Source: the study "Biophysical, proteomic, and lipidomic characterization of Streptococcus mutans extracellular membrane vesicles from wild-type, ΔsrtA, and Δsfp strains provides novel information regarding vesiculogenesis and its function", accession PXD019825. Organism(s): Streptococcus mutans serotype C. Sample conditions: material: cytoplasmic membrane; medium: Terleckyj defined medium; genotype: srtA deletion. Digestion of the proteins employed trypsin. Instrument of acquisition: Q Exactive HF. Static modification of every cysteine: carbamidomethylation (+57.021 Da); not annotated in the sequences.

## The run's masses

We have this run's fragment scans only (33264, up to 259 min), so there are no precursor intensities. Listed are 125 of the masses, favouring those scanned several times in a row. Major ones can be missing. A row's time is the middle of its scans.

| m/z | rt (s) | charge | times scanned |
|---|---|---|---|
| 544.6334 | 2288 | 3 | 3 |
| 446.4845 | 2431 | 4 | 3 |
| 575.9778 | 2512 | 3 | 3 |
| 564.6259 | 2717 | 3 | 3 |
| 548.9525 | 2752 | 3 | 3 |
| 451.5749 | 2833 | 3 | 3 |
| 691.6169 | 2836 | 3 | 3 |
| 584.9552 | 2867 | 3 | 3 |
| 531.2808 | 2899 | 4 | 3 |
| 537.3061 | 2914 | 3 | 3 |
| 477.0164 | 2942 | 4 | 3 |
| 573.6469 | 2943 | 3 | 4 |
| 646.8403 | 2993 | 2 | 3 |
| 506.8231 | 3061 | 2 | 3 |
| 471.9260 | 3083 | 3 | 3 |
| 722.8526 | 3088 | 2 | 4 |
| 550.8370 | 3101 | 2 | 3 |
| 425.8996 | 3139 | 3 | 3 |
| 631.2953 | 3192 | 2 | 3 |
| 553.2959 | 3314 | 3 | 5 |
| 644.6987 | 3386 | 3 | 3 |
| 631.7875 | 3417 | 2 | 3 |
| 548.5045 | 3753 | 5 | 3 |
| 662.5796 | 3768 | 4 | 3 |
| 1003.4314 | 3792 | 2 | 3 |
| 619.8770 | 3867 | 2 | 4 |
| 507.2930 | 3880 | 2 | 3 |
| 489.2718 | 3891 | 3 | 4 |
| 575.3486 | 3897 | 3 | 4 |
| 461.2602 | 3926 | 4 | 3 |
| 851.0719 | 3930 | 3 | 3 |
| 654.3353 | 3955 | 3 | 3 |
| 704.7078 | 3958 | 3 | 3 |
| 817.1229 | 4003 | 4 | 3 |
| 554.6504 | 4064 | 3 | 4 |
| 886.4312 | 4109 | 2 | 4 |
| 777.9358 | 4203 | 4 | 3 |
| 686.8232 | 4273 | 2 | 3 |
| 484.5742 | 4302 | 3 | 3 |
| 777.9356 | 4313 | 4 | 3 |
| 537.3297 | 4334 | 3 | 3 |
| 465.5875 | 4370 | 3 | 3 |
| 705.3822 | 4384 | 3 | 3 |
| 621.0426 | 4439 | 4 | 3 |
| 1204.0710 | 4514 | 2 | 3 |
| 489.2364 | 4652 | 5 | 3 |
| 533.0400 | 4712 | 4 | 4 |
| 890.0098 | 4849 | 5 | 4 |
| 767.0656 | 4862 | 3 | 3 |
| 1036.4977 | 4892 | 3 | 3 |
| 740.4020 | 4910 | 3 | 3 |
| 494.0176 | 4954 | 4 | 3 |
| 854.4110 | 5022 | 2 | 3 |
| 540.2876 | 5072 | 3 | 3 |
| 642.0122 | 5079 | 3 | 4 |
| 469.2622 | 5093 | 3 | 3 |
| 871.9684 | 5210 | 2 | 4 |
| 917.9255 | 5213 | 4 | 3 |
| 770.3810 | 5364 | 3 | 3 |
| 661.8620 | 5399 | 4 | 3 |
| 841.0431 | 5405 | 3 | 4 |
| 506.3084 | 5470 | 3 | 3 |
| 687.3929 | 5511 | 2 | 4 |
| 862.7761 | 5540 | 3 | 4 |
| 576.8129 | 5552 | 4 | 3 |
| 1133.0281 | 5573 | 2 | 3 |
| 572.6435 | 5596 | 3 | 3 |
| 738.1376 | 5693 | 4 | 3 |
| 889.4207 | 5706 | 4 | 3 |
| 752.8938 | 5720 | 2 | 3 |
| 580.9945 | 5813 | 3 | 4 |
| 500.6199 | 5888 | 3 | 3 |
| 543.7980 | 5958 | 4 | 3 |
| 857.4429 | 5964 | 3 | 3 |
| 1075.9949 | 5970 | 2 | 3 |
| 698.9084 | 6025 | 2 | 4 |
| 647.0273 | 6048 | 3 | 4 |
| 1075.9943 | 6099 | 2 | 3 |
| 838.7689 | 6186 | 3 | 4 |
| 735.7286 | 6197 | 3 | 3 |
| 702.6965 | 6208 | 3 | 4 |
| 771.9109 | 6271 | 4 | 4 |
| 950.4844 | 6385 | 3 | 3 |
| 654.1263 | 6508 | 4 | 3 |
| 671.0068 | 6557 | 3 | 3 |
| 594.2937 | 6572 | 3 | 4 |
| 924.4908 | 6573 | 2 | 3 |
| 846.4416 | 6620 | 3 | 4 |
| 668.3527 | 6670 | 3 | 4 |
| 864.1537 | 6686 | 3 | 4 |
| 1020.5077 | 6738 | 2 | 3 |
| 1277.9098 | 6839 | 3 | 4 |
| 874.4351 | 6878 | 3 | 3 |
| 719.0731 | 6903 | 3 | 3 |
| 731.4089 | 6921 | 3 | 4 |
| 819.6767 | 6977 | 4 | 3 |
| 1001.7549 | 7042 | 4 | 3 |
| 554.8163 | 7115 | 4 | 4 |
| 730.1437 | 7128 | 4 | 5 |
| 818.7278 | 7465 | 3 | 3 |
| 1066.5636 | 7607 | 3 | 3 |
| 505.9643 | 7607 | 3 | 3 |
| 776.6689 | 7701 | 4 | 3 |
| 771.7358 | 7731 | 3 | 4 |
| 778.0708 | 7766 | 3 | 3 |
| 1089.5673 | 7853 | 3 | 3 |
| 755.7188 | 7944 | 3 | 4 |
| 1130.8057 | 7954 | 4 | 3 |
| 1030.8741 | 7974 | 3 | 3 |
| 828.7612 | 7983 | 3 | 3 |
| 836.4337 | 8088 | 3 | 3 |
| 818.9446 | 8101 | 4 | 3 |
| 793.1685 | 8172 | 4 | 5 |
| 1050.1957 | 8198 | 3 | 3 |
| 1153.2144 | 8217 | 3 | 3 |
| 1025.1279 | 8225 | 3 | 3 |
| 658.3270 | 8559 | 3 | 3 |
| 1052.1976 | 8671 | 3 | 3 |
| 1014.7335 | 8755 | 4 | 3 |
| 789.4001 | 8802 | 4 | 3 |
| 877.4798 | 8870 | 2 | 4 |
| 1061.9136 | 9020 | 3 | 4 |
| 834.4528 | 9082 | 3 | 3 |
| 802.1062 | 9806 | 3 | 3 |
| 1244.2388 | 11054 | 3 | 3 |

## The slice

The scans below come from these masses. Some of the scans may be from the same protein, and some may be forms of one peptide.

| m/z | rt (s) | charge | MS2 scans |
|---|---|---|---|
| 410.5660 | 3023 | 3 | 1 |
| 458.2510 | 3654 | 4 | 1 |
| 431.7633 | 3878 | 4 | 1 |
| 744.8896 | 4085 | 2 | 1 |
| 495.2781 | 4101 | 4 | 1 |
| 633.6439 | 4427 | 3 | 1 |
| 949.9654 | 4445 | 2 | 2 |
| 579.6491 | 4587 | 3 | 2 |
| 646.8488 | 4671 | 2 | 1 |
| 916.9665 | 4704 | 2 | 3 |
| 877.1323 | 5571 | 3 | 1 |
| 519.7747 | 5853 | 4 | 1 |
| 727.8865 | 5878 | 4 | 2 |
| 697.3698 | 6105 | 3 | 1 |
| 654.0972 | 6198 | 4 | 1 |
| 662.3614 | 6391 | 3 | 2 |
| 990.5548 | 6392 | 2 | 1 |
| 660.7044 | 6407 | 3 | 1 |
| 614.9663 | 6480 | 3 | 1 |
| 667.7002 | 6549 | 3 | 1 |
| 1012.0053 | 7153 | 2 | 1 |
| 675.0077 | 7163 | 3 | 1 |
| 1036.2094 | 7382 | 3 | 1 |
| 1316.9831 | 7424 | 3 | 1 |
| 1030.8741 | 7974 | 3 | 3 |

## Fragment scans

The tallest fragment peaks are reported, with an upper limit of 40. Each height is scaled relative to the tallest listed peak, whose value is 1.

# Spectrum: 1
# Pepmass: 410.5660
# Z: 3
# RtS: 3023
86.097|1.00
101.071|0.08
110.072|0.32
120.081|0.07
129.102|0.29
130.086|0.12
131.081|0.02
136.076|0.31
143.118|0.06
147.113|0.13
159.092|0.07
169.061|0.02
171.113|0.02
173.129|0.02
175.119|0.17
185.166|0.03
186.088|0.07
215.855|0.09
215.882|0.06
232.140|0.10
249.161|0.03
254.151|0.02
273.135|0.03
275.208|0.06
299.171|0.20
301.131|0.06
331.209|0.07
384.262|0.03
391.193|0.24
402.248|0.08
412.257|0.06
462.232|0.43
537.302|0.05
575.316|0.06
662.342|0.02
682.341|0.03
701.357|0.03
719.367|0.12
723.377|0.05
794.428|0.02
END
Candidate: IGQLVGSLASER
Match probability: 0.99
Protein: UPF0210 protein SMU_73 (SMU_73, Q8DWH7)
Fragment matches: 86.097 = imm(L/I), 101.071 = imm(Q), 143.118 = a2, 171.113 = b2, 175.119 = y1, 186.088 = GQ internal, 299.171 = b3, 384.262 = a4, 391.193 = y3, 412.257 = b4, 462.232 = y4, 575.316 = y5, 662.342 = y6, 701.357 = y7-H2O, 719.367 = y7

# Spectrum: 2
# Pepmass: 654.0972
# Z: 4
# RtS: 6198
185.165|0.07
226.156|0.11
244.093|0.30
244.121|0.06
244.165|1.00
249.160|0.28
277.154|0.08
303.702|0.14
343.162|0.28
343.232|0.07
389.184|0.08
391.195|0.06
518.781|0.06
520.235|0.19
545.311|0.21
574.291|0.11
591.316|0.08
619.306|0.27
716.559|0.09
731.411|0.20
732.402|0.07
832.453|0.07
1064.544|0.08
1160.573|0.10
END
Candidate: YLNEVVPALTEKFNYTSVMAVPK
Match probability: 0.90
Protein: Large ribosomal subunit protein uL5 (rplE, Q8DS25)
Fragment matches: 226.156 = y2-H2O, 244.093 = NE internal, 244.165 = y2, 249.160 = a2, 277.154 = b2, 343.162 = NEV internal, 343.232 = y3, 389.184 = SVMA internal, 391.195 = b3, 520.235 = b4, 545.311 = y5, 591.316 = a5, 619.306 = b5, 731.411 = y7, 832.453 = y8

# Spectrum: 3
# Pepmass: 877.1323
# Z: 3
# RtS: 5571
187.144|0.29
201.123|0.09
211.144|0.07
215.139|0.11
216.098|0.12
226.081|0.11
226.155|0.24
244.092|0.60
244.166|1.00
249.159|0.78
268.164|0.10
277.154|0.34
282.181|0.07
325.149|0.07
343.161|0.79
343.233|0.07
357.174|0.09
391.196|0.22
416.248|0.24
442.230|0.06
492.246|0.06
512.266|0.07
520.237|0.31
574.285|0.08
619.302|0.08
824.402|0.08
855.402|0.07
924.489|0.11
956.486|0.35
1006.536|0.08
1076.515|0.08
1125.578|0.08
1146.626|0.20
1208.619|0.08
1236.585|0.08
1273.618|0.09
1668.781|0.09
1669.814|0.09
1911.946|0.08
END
Compared with scan 2, this peptide measures about 16.02 Da heavier. Recurring here: that scan's b2, b3, b4, b5, y2 and y3.
Candidate: YLNEVVPALTEKFNYTSVM[Oxidation]AVPK
Match probability: 0.90
Protein: Large ribosomal subunit protein uL5 (rplE, Q8DS25)
Fragment matches: 187.144 = LT-CO internal, 215.139 = LT internal, 216.098 = NE-CO internal, 226.081 = NE-H2O internal, 226.155 = y2-H2O, 244.092 = NE internal, 244.166 = y2, 249.159 = a2, 268.164 = VPA internal, 277.154 = b2, 282.181 = PAL internal, 325.149 = NEV-H2O internal, 343.161 = NEV internal, 343.233 = y3, 357.174 = LNE internal, 391.196 = b3, 442.230 = NEVV internal, 492.246 = a4, 512.266 = PALTE internal, 520.237 = b4, 619.302 = b5, 924.489 = y17-CH4SO++, 956.486 = y17++, 1125.578 = y10, 1208.619 = y11-CH4SO

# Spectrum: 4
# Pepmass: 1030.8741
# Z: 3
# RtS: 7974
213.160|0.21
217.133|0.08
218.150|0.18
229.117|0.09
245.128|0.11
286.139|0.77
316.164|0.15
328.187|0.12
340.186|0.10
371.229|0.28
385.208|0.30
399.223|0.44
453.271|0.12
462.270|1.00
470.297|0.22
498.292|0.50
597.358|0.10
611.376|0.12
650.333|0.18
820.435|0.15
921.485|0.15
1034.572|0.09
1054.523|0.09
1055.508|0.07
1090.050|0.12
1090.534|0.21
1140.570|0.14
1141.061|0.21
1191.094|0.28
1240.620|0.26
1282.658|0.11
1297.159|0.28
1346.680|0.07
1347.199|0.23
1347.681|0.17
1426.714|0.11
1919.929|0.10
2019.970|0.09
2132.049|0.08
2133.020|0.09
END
Candidate: GLDIVIVTTANTDEESRELLTGLGMPFAK
Match probability: 0.99
Protein: Large ribosomal subunit protein uL5 (rplE, Q8DS25)
Fragment matches: 213.160 = IV internal, 217.133 = PF-CO internal, 218.150 = y2, 229.117 = LD internal, 245.128 = PF internal, 286.139 = b3, 316.164 = PFA internal, 328.187 = DIV internal, 371.229 = a4, 399.223 = b4, 462.270 = y4, 470.297 = a5, 498.292 = b5, 611.376 = b6, 650.333 = y6, 820.435 = y8, 921.485 = y9, 1034.572 = y10, 1054.523 = y19++, 1140.570 = y21++, 1191.094 = y22++, 1240.620 = y23++, 1297.159 = y24++

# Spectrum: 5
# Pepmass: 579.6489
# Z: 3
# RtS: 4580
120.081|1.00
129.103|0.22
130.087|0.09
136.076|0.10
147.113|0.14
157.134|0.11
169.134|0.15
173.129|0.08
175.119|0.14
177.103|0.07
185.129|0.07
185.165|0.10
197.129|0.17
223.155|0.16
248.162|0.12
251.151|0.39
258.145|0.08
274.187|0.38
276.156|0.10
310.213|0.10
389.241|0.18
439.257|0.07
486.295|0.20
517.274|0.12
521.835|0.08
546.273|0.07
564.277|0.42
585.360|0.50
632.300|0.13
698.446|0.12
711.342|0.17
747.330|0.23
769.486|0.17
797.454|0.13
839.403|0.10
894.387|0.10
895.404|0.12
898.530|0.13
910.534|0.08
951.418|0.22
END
Candidate: HLPSEFQEALPVLEK
Match probability: 0.90
Protein: CCA-adding enzyme (cca, Q8DUL8)
Fragment matches: 120.081 = imm(F), 129.103 = y1-H2O, 130.087 = y1-NH3, 147.113 = y1, 157.134 = AL-CO internal, 169.134 = PV-CO internal, 185.129 = AL internal, 197.129 = PV internal, 223.155 = a2, 251.151 = b2, 258.145 = y2-H2O, 276.156 = y2, 310.213 = LPV internal, 389.241 = y3, 439.257 = PVLE internal, 546.273 = b5-H2O, 564.277 = b5, 585.360 = y5, 698.446 = y6, 711.342 = b6, 769.486 = y7, 839.403 = b7, 898.530 = y8, 951.418 = b8-NH3

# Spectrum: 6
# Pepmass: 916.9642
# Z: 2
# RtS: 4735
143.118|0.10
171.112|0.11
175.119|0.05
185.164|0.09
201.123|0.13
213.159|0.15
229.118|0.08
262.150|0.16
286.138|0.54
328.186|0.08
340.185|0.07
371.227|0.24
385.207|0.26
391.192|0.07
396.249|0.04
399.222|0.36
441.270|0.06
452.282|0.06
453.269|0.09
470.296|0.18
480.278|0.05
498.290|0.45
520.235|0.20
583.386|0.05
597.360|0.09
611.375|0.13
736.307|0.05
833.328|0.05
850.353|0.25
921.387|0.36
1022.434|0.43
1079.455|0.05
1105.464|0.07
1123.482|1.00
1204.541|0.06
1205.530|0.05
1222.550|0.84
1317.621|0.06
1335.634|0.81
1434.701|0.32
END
Relative to scan 4, this peptide measures about 1257.69 Da lighter. Recurring here: scan 4's b3, b4, b5 and b6.
Candidate: GLDIVIVTTANTDEESR
Match probability: 0.99
Protein: Large ribosomal subunit protein uL5 (rplE, Q8DS25)
Fragment matches: 143.118 = a2, 171.112 = b2, 175.119 = y1, 185.164 = IV-CO internal, 201.123 = VT internal, 213.159 = IV internal, 229.118 = LD internal, 262.150 = y2, 286.138 = b3, 328.186 = DIV internal, 371.227 = a4, 391.192 = y3, 399.222 = b4, 441.270 = LDIV internal, 470.296 = a5, 480.278 = b5-H2O, 498.290 = b5, 520.235 = y4, 611.375 = b6, 736.307 = y6, 833.328 = y7-NH3, 850.353 = y7, 921.387 = y8, 1022.434 = y9, 1105.464 = y10-H2O, 1123.482 = y10, 1204.541 = y11-H2O, 1205.530 = y11-NH3, 1222.550 = y11, 1317.621 = y12-H2O, 1335.634 = y12, 1434.701 = y13

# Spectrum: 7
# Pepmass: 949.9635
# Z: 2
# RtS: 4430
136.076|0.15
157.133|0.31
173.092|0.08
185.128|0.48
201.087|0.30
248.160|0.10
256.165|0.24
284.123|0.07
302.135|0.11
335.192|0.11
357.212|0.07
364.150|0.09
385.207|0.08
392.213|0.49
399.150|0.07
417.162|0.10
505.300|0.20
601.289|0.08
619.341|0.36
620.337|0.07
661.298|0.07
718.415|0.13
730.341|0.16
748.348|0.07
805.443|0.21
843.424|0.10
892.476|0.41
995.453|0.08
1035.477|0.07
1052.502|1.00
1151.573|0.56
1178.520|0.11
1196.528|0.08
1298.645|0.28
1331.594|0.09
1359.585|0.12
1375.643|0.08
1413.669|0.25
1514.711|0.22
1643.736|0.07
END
Candidate: ALAETDFVCSSVNIGSTK
Match probability: 0.99
Protein: UPF0210 protein SMU_73 (SMU_73, Q8DWH7)
Fragment matches: 157.133 = a2, 173.092 = AE-CO internal, 185.128 = b2, 201.087 = AE internal, 248.160 = y2, 256.165 = b3, 284.123 = AET-H2O internal, 302.135 = AET internal, 335.192 = y3, 357.212 = a4, 364.150 = TDF internal, 385.207 = b4, 392.213 = y4, 417.162 = AETD internal, 505.300 = y5, 601.289 = b6, 619.341 = y6, 718.415 = y7, 730.341 = b7-H2O, 748.348 = b7, 805.443 = y8, 892.476 = y9, 1035.477 = y10-NH3, 1052.502 = y10, 1151.573 = y11, 1298.645 = y12, 1413.669 = y13, 1514.711 = y14, 1643.736 = y15

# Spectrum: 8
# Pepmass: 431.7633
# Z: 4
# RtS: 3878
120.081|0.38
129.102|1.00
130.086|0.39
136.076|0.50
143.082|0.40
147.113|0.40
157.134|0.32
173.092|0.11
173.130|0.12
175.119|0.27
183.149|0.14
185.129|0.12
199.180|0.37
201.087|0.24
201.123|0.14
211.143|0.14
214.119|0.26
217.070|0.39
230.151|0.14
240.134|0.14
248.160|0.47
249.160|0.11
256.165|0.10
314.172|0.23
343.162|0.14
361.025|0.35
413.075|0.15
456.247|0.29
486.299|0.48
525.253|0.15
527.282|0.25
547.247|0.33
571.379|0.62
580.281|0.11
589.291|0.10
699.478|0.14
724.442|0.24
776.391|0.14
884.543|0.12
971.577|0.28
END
Candidate: AAAELALISGQKPLITK
Match probability: 0.99
Protein: Large ribosomal subunit protein uL5 (rplE, Q8DS25)
Fragment matches: 129.102 = y1-H2O, 130.086 = y1-NH3, 143.082 = b2, 147.113 = y1, 157.134 = LA-CO internal, 173.092 = AE-CO internal, 173.130 = IS-CO internal, 183.149 = PL-CO internal, 185.129 = LA internal, 201.087 = AE internal, 201.123 = IS internal, 211.143 = PL internal, 214.119 = b3, 230.151 = y2-H2O, 248.160 = y2, 314.172 = AEL internal, 343.162 = b4, 456.247 = b5, 486.299 = y9++, 527.282 = b6, 571.379 = y5, 699.478 = y6, 971.577 = y9

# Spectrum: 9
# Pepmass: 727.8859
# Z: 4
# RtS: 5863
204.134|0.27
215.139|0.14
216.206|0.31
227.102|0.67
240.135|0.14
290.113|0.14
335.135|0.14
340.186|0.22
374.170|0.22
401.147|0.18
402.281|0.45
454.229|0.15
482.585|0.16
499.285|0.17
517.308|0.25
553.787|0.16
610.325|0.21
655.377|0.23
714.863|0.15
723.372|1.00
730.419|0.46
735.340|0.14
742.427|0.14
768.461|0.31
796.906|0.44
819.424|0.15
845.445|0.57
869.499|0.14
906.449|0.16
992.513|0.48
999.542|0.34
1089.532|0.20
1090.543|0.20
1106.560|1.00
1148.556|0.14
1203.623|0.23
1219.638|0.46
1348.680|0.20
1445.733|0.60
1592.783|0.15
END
Candidate: GNYTLGVKEQLIFPEINFDNVDKVR
Match probability: 0.99
Protein: Large ribosomal subunit protein uL5 (rplE, Q8DS25)
Fragment matches: 215.139 = TL internal, 227.102 = PE internal, 335.135 = b3, 340.186 = PEI internal, 374.170 = FPE internal, 402.281 = y3, 454.229 = PEIN internal, 482.585 = y12+++, 499.285 = KEQL internal, 517.308 = y4, 553.787 = y9++, 610.325 = y10++, 714.863 = y12-NH3++, 723.372 = y12++, 730.419 = y6, 796.906 = y13++, 845.445 = y7, 992.513 = y8, 1089.532 = y9-NH3, 1090.543 = b10, 1106.560 = y9, 1203.623 = b11, 1219.638 = y10, 1348.680 = y11, 1445.733 = y12

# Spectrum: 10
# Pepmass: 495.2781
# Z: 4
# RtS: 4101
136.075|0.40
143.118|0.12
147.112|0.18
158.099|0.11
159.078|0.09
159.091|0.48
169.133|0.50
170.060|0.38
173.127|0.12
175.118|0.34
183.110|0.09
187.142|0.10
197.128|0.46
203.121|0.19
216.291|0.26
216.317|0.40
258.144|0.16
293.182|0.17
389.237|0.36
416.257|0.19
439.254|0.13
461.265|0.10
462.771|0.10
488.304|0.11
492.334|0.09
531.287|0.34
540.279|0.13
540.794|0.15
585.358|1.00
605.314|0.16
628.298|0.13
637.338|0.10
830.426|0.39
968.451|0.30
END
Against scan 5, the neutral mass is about 241.16 Da heavier. The peaks in common include that scan's y1, y3 and y5.
Candidate: LKHLPSEFQEALPVLEK
Match probability: 0.90
Protein: CCA-adding enzyme (cca, Q8DUL8)
Fragment matches: 147.112 = y1, 258.144 = y2-H2O, 293.182 = y5++, 389.237 = y3, 439.254 = PVLE internal, 488.304 = y4, 492.334 = b4, 540.794 = b9++, 585.358 = y5, 605.314 = b10++

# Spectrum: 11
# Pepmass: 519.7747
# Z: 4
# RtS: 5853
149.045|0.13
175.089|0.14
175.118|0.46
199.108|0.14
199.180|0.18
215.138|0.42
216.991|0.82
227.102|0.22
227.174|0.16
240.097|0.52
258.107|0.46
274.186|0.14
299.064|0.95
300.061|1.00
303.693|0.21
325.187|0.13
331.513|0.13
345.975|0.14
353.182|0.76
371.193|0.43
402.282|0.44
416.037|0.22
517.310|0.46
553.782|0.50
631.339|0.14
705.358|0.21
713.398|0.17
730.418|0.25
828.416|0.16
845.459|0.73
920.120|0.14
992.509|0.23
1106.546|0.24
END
Against scan 9, this peptide measures about 832.44 Da lighter. Recurring here: that scan's y3, y4, y6, y7, y8, y9 and y9++.
Candidate: EQLIFPEINFDNVDKVR
Match probability: 0.99
Protein: Large ribosomal subunit protein uL5 (rplE, Q8DS25)
Fragment matches: 175.118 = y1, 199.108 = PE-CO internal, 199.180 = LI-CO internal, 227.102 = PE internal, 227.174 = LI internal, 240.097 = b2-H2O, 258.107 = b2, 274.186 = y2, 331.513 = y8+++, 353.182 = b3-H2O, 371.193 = b3, 402.282 = y3, 517.310 = y4, 553.782 = y9++, 631.339 = b5, 713.398 = y6-NH3, 730.418 = y6, 828.416 = y7-NH3, 845.459 = y7, 992.509 = y8, 1106.546 = y9

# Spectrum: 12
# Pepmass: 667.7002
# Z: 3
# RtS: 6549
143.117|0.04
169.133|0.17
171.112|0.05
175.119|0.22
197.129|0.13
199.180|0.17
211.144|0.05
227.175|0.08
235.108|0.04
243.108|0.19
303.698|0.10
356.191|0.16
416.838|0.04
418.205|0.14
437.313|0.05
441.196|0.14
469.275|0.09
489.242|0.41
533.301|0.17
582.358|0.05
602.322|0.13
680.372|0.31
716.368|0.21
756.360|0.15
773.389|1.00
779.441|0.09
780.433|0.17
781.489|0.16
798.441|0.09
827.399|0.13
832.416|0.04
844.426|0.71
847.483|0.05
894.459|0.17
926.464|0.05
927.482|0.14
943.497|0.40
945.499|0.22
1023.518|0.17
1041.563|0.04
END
Candidate: ILNQIESFIVAGNLANER
Match probability: 0.99
Protein: CCA-adding enzyme (cca, Q8DUL8)
Fragment matches: 143.117 = VA-CO internal, 171.112 = VA internal, 175.119 = y1, 199.180 = a2, 227.175 = b2, 235.108 = SF internal, 243.108 = NQ internal, 356.191 = LNQ internal, 418.205 = y3, 469.275 = b4, 489.242 = y4, 582.358 = b5, 602.322 = y5, 716.368 = y6, 756.360 = y7-NH3, 773.389 = y7, 798.441 = b7, 827.399 = y8-NH3, 844.426 = y8, 926.464 = y9-NH3, 943.497 = y9, 945.499 = b8, 1041.563 = b9-NH3

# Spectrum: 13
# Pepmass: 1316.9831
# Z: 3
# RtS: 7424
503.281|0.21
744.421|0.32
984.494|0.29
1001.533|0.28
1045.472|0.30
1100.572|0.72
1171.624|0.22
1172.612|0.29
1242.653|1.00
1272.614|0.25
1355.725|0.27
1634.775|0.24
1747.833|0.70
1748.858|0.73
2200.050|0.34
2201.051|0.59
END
Candidate: KGGVMACNQVGGLSGAFIPVSEDEGMIAAVQEGALNLEK via the M+2 peak
Match probability: 0.60
Protein: UPF0210 protein SMU_73 (SMU_73, Q8DWH7), if the peptide is right
Fragment matches: 503.281 = y4, 744.421 = y7, 984.494 = y9-NH3, 1001.533 = y9, 1045.472 = b10, 1100.572 = y10, 1171.624 = y11, 1242.653 = y12, 1272.614 = b13, 1355.725 = y13, 1634.775 = b17, 1747.833 = b18, 2200.050 = y21, 2201.051 = y21 isotope

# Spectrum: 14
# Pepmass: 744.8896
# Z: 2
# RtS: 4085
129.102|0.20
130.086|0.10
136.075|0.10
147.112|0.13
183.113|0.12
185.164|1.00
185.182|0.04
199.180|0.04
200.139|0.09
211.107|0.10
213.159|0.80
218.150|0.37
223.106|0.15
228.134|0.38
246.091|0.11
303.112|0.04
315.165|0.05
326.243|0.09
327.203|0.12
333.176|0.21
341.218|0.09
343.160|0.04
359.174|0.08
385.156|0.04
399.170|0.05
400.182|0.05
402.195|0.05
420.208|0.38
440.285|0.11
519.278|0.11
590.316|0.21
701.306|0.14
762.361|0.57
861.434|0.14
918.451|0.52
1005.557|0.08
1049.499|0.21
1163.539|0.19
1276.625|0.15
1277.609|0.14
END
Candidate: IVLNMGVGDAVSN[Deamidated]AK
Match probability: 0.99
Protein: Large ribosomal subunit protein uL5 (rplE, Q8DS25)
Fragment matches: 129.102 = y1-H2O, 130.086 = y1-NH3, 147.112 = y1, 185.164 = a2, 200.139 = y2-H2O, 213.159 = b2, 218.150 = y2, 228.134 = LN internal, 246.091 = NM internal, 303.112 = NMG internal, 315.165 = y3-H2O, 326.243 = b3, 327.203 = VLN internal, 333.176 = y3, 343.160 = VGDA internal, 359.174 = LNM internal, 402.195 = y4-H2O, 420.208 = y4, 440.285 = b4, 519.278 = y5, 590.316 = y6, 762.361 = y8, 861.434 = y9, 918.451 = y10, 1049.499 = y11, 1163.539 = y12, 1276.625 = y13

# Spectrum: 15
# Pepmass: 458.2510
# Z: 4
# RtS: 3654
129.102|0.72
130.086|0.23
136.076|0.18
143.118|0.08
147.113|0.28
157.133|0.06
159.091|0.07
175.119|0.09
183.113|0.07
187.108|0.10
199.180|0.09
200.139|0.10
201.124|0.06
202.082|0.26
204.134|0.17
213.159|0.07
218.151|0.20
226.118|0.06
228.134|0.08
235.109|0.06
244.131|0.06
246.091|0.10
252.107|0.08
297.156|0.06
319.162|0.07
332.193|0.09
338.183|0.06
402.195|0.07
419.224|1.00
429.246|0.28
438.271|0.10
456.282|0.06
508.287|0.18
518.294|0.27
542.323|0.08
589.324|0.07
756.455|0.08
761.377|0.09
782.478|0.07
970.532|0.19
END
Candidate: VDKIVLNMGVGDAVSNAK
Match probability: 0.99
Protein: Large ribosomal subunit protein uL5 (rplE, Q8DS25)
Fragment matches: 129.102 = y1-H2O, 130.086 = y1-NH3, 147.113 = y1, 187.108 = a2, 200.139 = y2-H2O, 201.124 = y2-NH3, 202.082 = SN internal, 213.159 = IV internal, 218.151 = y2, 228.134 = LN internal, 244.131 = DK internal, 246.091 = NM internal, 332.193 = y3, 402.195 = y4-NH3, 419.224 = y4, 438.271 = b4-H2O, 456.282 = b4, 518.294 = y5, 589.324 = y6, 761.377 = y8, 782.478 = b7, 970.532 = b9

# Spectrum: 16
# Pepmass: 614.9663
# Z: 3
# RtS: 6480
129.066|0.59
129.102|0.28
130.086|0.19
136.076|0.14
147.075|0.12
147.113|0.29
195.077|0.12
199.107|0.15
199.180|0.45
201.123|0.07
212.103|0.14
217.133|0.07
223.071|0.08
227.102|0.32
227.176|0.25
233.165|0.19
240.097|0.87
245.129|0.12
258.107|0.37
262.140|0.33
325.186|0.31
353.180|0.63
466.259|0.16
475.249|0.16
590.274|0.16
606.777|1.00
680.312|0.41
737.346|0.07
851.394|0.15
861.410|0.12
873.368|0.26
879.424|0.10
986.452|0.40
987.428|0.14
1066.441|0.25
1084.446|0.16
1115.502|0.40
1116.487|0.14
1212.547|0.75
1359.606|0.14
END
Candidate: EQLIFPEINFDNVDK with a sodium ion in place of a proton (+21.982 Da); the site is not settled
Match probability: 0.90
Protein: Large ribosomal subunit protein uL5 (rplE, Q8DS25)
Fragment matches: 129.102 = y1-H2O, 130.086 = y1-NH3, 147.113 = y1, 199.180 = LI-CO internal, 217.133 = FP-CO internal, 227.176 = LI internal, 240.097 = b2-H2O, 245.129 = FP internal, 258.107 = b2, 262.140 = y2, 353.180 = b3-H2O, 466.259 = b4-H2O, 475.249 = y4, 590.274 = y5, 606.777 = y10++, 680.312 = y11++, 737.346 = y6, 851.394 = y7, 861.410 = b7-H2O, 879.424 = b7, 1115.502 = y9, 1212.547 = y10, 1359.606 = y11

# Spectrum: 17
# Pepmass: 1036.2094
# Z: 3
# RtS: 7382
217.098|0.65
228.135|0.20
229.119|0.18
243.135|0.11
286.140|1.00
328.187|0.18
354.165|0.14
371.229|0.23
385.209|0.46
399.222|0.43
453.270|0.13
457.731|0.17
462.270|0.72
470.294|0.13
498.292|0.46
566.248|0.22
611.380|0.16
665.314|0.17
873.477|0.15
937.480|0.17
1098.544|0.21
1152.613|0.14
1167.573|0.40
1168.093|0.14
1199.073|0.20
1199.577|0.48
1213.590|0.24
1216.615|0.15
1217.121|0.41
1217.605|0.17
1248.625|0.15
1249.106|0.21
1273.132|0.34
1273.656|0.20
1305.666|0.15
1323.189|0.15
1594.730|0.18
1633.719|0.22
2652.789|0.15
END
Against scan 4, this peptide measures about 16.01 Da heavier. Shared peaks include scan 4's b3, b4, b5, b6 and y4. Moved by the same mass, divided by the ion's charge: scan 4's y9 to 937.480, y22++ to 1199.073, y23++ to 1248.625.
Candidate: GLDIVIVTTANTDEESRELLTGLGM[Oxidation]PFAK
Match probability: 0.90
Protein: Large ribosomal subunit protein uL5 (rplE, Q8DS25)
Fragment matches: 228.135 = GLG internal, 286.140 = b3, 328.187 = DIV internal, 371.229 = a4, 399.222 = b4, 462.270 = y4, 470.294 = a5, 498.292 = b5, 611.380 = b6, 873.477 = y9-CH4SO, 937.480 = y9, 1199.073 = y22++, 1199.577 = y22++ isotope, 1216.615 = y23-CH4SO++, 1217.121 = y23-CH4SO++ isotope, 1248.625 = y23++, 1323.189 = b25++

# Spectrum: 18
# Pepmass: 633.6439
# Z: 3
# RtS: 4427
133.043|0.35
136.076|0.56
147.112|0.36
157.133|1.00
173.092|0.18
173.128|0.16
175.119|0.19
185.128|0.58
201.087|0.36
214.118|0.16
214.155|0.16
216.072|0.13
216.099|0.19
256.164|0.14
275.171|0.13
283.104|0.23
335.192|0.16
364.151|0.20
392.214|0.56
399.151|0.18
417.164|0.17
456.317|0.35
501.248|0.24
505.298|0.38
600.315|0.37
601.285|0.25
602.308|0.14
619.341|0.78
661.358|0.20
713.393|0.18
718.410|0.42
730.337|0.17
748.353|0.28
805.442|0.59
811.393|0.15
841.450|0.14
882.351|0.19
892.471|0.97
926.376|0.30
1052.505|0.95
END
Same neutral mass as scan 7, at another charge and at about the same time. The peaks in common include scan 7's y3, y4, y5, y6, y7, y8, y9 and y10.
Candidate: ALAETDFVCSSVNIGSTK
Match probability: 0.99
Protein: UPF0210 protein SMU_73 (SMU_73, Q8DWH7)
Fragment matches: 133.043 = imm(C(cam)), 147.112 = y1, 157.133 = a2, 173.092 = AE-CO internal, 185.128 = b2, 201.087 = AE internal, 214.118 = VN internal, 256.164 = b3, 335.192 = y3, 364.151 = TDF internal, 392.214 = y4, 417.164 = AETD internal, 505.298 = y5, 601.285 = b6, 619.341 = y6, 718.410 = y7, 730.337 = b7-H2O, 748.353 = b7, 805.442 = y8, 892.471 = y9, 1052.505 = y10

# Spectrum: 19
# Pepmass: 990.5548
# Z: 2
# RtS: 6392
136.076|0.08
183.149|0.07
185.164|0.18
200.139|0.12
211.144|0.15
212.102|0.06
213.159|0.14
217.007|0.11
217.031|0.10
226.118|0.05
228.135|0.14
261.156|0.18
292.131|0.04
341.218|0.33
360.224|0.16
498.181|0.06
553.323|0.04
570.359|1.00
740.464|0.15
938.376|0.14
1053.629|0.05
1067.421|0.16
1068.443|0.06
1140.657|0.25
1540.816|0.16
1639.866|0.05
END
Candidate: LVQVGDDISAELGIPIVNK
Match probability: 0.99
Protein: UPF0210 protein SMU_73 (SMU_73, Q8DWH7)
Fragment matches: 183.149 = IP-CO internal, 185.164 = a2, 200.139 = VQ-CO internal, 211.144 = IP internal, 213.159 = b2, 228.135 = VQ internal, 261.156 = y2, 341.218 = b3, 360.224 = y3, 570.359 = y5, 740.464 = y7, 1053.629 = y10, 1140.657 = y11, 1540.816 = y15

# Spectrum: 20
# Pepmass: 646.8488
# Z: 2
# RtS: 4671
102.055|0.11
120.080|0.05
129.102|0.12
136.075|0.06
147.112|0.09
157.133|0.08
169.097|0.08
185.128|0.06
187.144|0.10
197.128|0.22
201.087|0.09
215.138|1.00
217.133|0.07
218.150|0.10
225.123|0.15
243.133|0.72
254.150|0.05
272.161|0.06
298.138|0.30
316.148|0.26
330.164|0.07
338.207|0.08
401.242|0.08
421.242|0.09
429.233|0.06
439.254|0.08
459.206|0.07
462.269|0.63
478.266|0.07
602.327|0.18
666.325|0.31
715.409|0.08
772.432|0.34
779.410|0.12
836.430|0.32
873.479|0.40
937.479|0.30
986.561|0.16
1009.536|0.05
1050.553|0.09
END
Candidate: ELLTGLGM[Oxidation]PFAK
Match probability: 0.99
Protein: Large ribosomal subunit protein uL5 (rplE, Q8DS25)
Fragment matches: 102.055 = a1, 120.080 = imm(F), 129.102 = y1-H2O, 147.112 = y1, 215.138 = a2, 218.150 = y2, 225.123 = b2-H2O, 243.133 = b2, 254.150 = LTG-H2O internal, 272.161 = LTG internal, 338.207 = b3-H2O, 439.254 = b4-H2O, 462.269 = y4, 602.327 = y6-CH4SO, 666.325 = y6, 715.409 = y7-CH4SO, 772.432 = y8-CH4SO, 779.410 = y7, 836.430 = y8, 873.479 = y9-CH4SO, 937.479 = y9, 986.561 = y10-CH4SO, 1050.553 = y10

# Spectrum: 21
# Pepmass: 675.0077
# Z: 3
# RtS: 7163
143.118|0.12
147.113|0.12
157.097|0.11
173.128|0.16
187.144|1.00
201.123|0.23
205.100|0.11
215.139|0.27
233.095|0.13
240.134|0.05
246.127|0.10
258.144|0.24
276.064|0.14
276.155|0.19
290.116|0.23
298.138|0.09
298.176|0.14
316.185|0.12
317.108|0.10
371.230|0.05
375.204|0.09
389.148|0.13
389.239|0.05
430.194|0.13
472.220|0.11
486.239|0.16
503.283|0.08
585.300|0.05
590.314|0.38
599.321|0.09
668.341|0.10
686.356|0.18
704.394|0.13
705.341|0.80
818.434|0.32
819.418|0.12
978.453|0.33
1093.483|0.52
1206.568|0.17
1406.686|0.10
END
Candidate: TITMGISLLDCIDSNIEK
Match probability: 0.99
Protein: UPF0210 protein SMU_73 (SMU_73, Q8DWH7)
Fragment matches: 147.113 = y1, 173.128 = IS-CO internal, 187.144 = a2, 201.123 = IS internal, 205.100 = TM-CO internal, 215.139 = b2, 233.095 = TM internal, 258.144 = y2-H2O, 276.064 = DC internal, 276.155 = y2, 290.116 = TMG internal, 298.176 = b3-H2O, 316.185 = b3, 317.108 = DSN internal, 371.230 = y3-H2O, 389.148 = LDC internal, 389.239 = y3, 430.194 = IDSN internal, 486.239 = b5-H2O, 503.283 = y4, 590.314 = y5, 599.321 = b6-H2O, 686.356 = b7-H2O, 705.341 = y6, 818.434 = y7, 978.453 = y8, 1093.483 = y9, 1206.568 = y10, 1406.686 = y12

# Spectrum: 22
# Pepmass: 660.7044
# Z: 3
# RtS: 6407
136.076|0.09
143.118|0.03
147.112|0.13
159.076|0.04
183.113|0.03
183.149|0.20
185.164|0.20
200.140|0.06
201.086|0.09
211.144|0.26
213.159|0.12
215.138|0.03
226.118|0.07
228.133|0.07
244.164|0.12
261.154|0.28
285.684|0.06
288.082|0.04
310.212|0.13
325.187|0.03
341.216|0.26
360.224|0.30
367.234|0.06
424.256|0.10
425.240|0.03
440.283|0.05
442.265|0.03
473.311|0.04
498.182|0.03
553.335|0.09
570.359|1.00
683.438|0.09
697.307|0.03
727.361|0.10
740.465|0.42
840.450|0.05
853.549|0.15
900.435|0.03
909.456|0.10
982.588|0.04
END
Same neutral mass as scan 19, at another charge and at about the same time. Recurring here: scan 19's b2, b3, y2, y3, y5 and y7.
Candidate: LVQVGDDISAELGIPIVNK
Match probability: 0.99
Protein: UPF0210 protein SMU_73 (SMU_73, Q8DWH7)
Fragment matches: 147.112 = y1, 159.076 = SA internal, 183.149 = IP-CO internal, 185.164 = a2, 200.140 = VQ-CO internal, 201.086 = AE internal, 211.144 = IP internal, 213.159 = b2, 228.133 = VQ internal, 261.154 = y2, 285.684 = y5++, 288.082 = GDD internal, 310.212 = PIV internal, 341.216 = b3, 360.224 = y3, 424.256 = PIVN internal, 440.283 = b4, 473.311 = y4, 553.335 = y5-NH3, 570.359 = y5, 683.438 = y6, 727.361 = b7, 740.465 = y7, 840.450 = b8, 853.549 = y8, 909.456 = b9-H2O, 982.588 = y9

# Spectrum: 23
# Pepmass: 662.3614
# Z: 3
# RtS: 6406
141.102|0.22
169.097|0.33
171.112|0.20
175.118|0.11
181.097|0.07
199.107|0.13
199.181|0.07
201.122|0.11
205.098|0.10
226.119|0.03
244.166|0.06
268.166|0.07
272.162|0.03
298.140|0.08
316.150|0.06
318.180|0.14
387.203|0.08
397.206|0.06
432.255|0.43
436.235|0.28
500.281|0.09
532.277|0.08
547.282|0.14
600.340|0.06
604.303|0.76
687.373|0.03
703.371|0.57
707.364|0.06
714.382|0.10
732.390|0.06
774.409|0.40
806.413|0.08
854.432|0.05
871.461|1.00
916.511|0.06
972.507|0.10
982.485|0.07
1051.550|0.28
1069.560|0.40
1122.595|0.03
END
Candidate: FGIVDLSLAPTPAVGDSVAR
Match probability: 0.99
Protein: UPF0210 protein SMU_73 (SMU_73, Q8DWH7)
Fragment matches: 141.102 = AP-CO internal, 169.097 = AP internal, 171.112 = GI internal, 175.118 = y1, 181.097 = PT-H2O internal, 199.107 = PT internal, 201.122 = LS internal, 205.098 = b2, 268.166 = PAV internal, 272.162 = SLA internal, 298.140 = DLS-H2O internal, 316.150 = DLS internal, 318.180 = b3, 432.255 = y4, 436.235 = y9++, 532.277 = b5, 547.282 = y5, 604.303 = y6, 703.371 = y7, 714.382 = b7-H2O, 732.390 = b7, 774.409 = y8, 854.432 = y9-NH3, 871.461 = y9, 916.511 = b9, 972.507 = y10, 1051.550 = y11-H2O, 1069.560 = y11, 1122.595 = y12-H2O

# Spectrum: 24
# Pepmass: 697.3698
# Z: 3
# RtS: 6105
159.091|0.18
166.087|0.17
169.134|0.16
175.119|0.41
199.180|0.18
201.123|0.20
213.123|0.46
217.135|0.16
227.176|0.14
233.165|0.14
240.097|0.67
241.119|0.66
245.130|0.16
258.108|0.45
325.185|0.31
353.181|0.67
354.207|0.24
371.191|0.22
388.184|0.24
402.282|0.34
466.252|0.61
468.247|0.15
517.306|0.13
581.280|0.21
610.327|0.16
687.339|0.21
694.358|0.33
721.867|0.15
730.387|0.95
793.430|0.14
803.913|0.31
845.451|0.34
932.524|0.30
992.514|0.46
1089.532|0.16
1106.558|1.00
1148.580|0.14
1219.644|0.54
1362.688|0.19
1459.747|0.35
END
Compared with scan 11, the neutral mass is about 14.02 Da heavier. Shared peaks include scan 11's b2, b3, y1, y3, y4, y7, y8 and y9.
Candidate: EQLIFPE[Methyl]INFDNVDKVR
Match probability: 0.90
Protein: Large ribosomal subunit protein uL5 (rplE, Q8DS25)
Fragment matches: 175.119 = y1, 199.180 = LI-CO internal, 213.123 = PE[Methyl]-CO internal, 217.135 = FP-CO internal, 227.176 = LI internal, 240.097 = b2-H2O, 241.119 = PE[Methyl] internal, 245.130 = FP internal, 258.108 = b2, 353.181 = b3-H2O, 371.191 = b3, 388.184 = FPE[Methyl] internal, 402.282 = y3, 468.247 = PE[Methyl]IN internal, 517.306 = y4, 610.327 = y10++, 721.867 = y12-NH3++, 730.387 = y12++, 803.913 = y13++, 845.451 = y7, 992.514 = y8, 1089.532 = y9-NH3, 1106.558 = y9, 1219.644 = y10, 1362.688 = y11, 1459.747 = y12

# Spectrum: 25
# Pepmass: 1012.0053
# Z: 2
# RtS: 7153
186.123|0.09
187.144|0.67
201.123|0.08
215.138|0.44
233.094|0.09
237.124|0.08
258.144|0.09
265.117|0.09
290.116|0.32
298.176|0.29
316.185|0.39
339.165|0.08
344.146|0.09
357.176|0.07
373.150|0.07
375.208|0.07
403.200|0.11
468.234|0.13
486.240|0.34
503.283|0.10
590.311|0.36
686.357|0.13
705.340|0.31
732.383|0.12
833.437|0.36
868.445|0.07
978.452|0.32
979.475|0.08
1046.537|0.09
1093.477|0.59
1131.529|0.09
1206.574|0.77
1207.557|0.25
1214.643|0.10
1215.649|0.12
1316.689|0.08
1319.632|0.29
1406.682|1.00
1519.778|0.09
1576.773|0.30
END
Same neutral mass as scan 21, in a different charge state and at about the same time. The peaks in common include scan 21's b3, y4, y5, y6, y8, y9, y10 and y12.
Candidate: TITMGISLLDCIDSNIEK
Match probability: 0.99
Protein: UPF0210 protein SMU_73 (SMU_73, Q8DWH7)
Fragment matches: 187.144 = a2, 201.123 = IS internal, 215.138 = b2, 233.094 = TM internal, 258.144 = y2-H2O, 290.116 = TMG internal, 298.176 = b3-H2O, 316.185 = b3, 339.165 = NIE-H2O internal, 357.176 = NIE internal, 403.200 = ITMG internal, 486.240 = b5-H2O, 503.283 = y4, 590.311 = y5, 686.357 = b7-H2O, 705.340 = y6, 978.452 = y8, 1093.477 = y9, 1206.574 = y10, 1319.632 = y11, 1406.682 = y12, 1519.778 = y13, 1576.773 = y14

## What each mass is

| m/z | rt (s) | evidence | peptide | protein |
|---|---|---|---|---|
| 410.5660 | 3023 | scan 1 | IGQLVGSLASER | SMU_73 |
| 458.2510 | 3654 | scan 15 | VDKIVLNMGVGDAVSNAK | rplE |
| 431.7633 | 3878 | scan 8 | AAAELALISGQKPLITK | rplE |
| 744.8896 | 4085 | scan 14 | IVLNMGVGDAVSN[Deamidated]AK | rplE |
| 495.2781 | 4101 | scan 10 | LKHLPSEFQEALPVLEK | cca |
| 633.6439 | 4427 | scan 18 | ALAETDFVCSSVNIGSTK | SMU_73 |
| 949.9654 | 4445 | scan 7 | ALAETDFVCSSVNIGSTK | SMU_73 |
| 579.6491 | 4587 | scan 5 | HLPSEFQEALPVLEK | cca |
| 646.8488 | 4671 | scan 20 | ELLTGLGM[Oxidation]PFAK | rplE |
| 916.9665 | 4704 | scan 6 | GLDIVIVTTANTDEESR | rplE |
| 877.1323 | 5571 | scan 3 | YLNEVVPALTEKFNYTSVM[Oxidation]AVPK | rplE |
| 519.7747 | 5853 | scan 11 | EQLIFPEINFDNVDKVR | rplE |
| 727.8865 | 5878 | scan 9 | GNYTLGVKEQLIFPEINFDNVDKVR | rplE |
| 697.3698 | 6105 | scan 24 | EQLIFPE[Methyl]INFDNVDKVR | rplE |
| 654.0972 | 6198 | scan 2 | YLNEVVPALTEKFNYTSVMAVPK | rplE |
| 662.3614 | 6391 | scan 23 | FGIVDLSLAPTPAVGDSVAR | SMU_73 |
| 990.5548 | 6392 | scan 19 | LVQVGDDISAELGIPIVNK | SMU_73 |
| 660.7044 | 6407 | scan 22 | LVQVGDDISAELGIPIVNK | SMU_73 |
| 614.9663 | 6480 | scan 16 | EQLIFPEINFDNVDK with a sodium ion in place of a proton (+21.982 Da) (unlocalised) | rplE |
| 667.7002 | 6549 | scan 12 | ILNQIESFIVAGNLANER | cca |
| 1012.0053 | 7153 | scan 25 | TITMGISLLDCIDSNIEK | SMU_73 |
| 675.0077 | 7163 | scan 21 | TITMGISLLDCIDSNIEK | SMU_73 |
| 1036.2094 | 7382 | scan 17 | GLDIVIVTTANTDEESRELLTGLGM[Oxidation]PFAK | rplE |
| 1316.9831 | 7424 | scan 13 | KGGVMACNQVGGLSGAFIPVSEDEGMIAAVQEGALNLEK via the M+2 peak (uncertain) | SMU_73, if the peptide is right |
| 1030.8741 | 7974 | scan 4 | GLDIVIVTTANTDEESRELLTGLGMPFAK | rplE |

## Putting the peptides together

- Scans 1, 7, 18, 19, 21, 22, 23 and 25: 5 peptides of UPF0210 protein SMU_73 (SMU_73, Q8DWH7). These scans cover residues 22-39, 55-73, 136-153, 248-259 and 264-283 of its 445 residues. Scan 13 may belong here too.
- Scans 2, 3, 4, 6, 8, 9, 11, 14, 15, 16, 17, 20 and 24: 10 peptides of Large ribosomal subunit protein uL5 (rplE, Q8DS25). These scans cover residues 9-49, 54-70 and 127-180 of its 180 residues.
- Scans 5, 10 and 12: 3 peptides of CCA-adding enzyme (cca, Q8DUL8). These scans cover residues 3-19 and 372-389 of its 401 residues.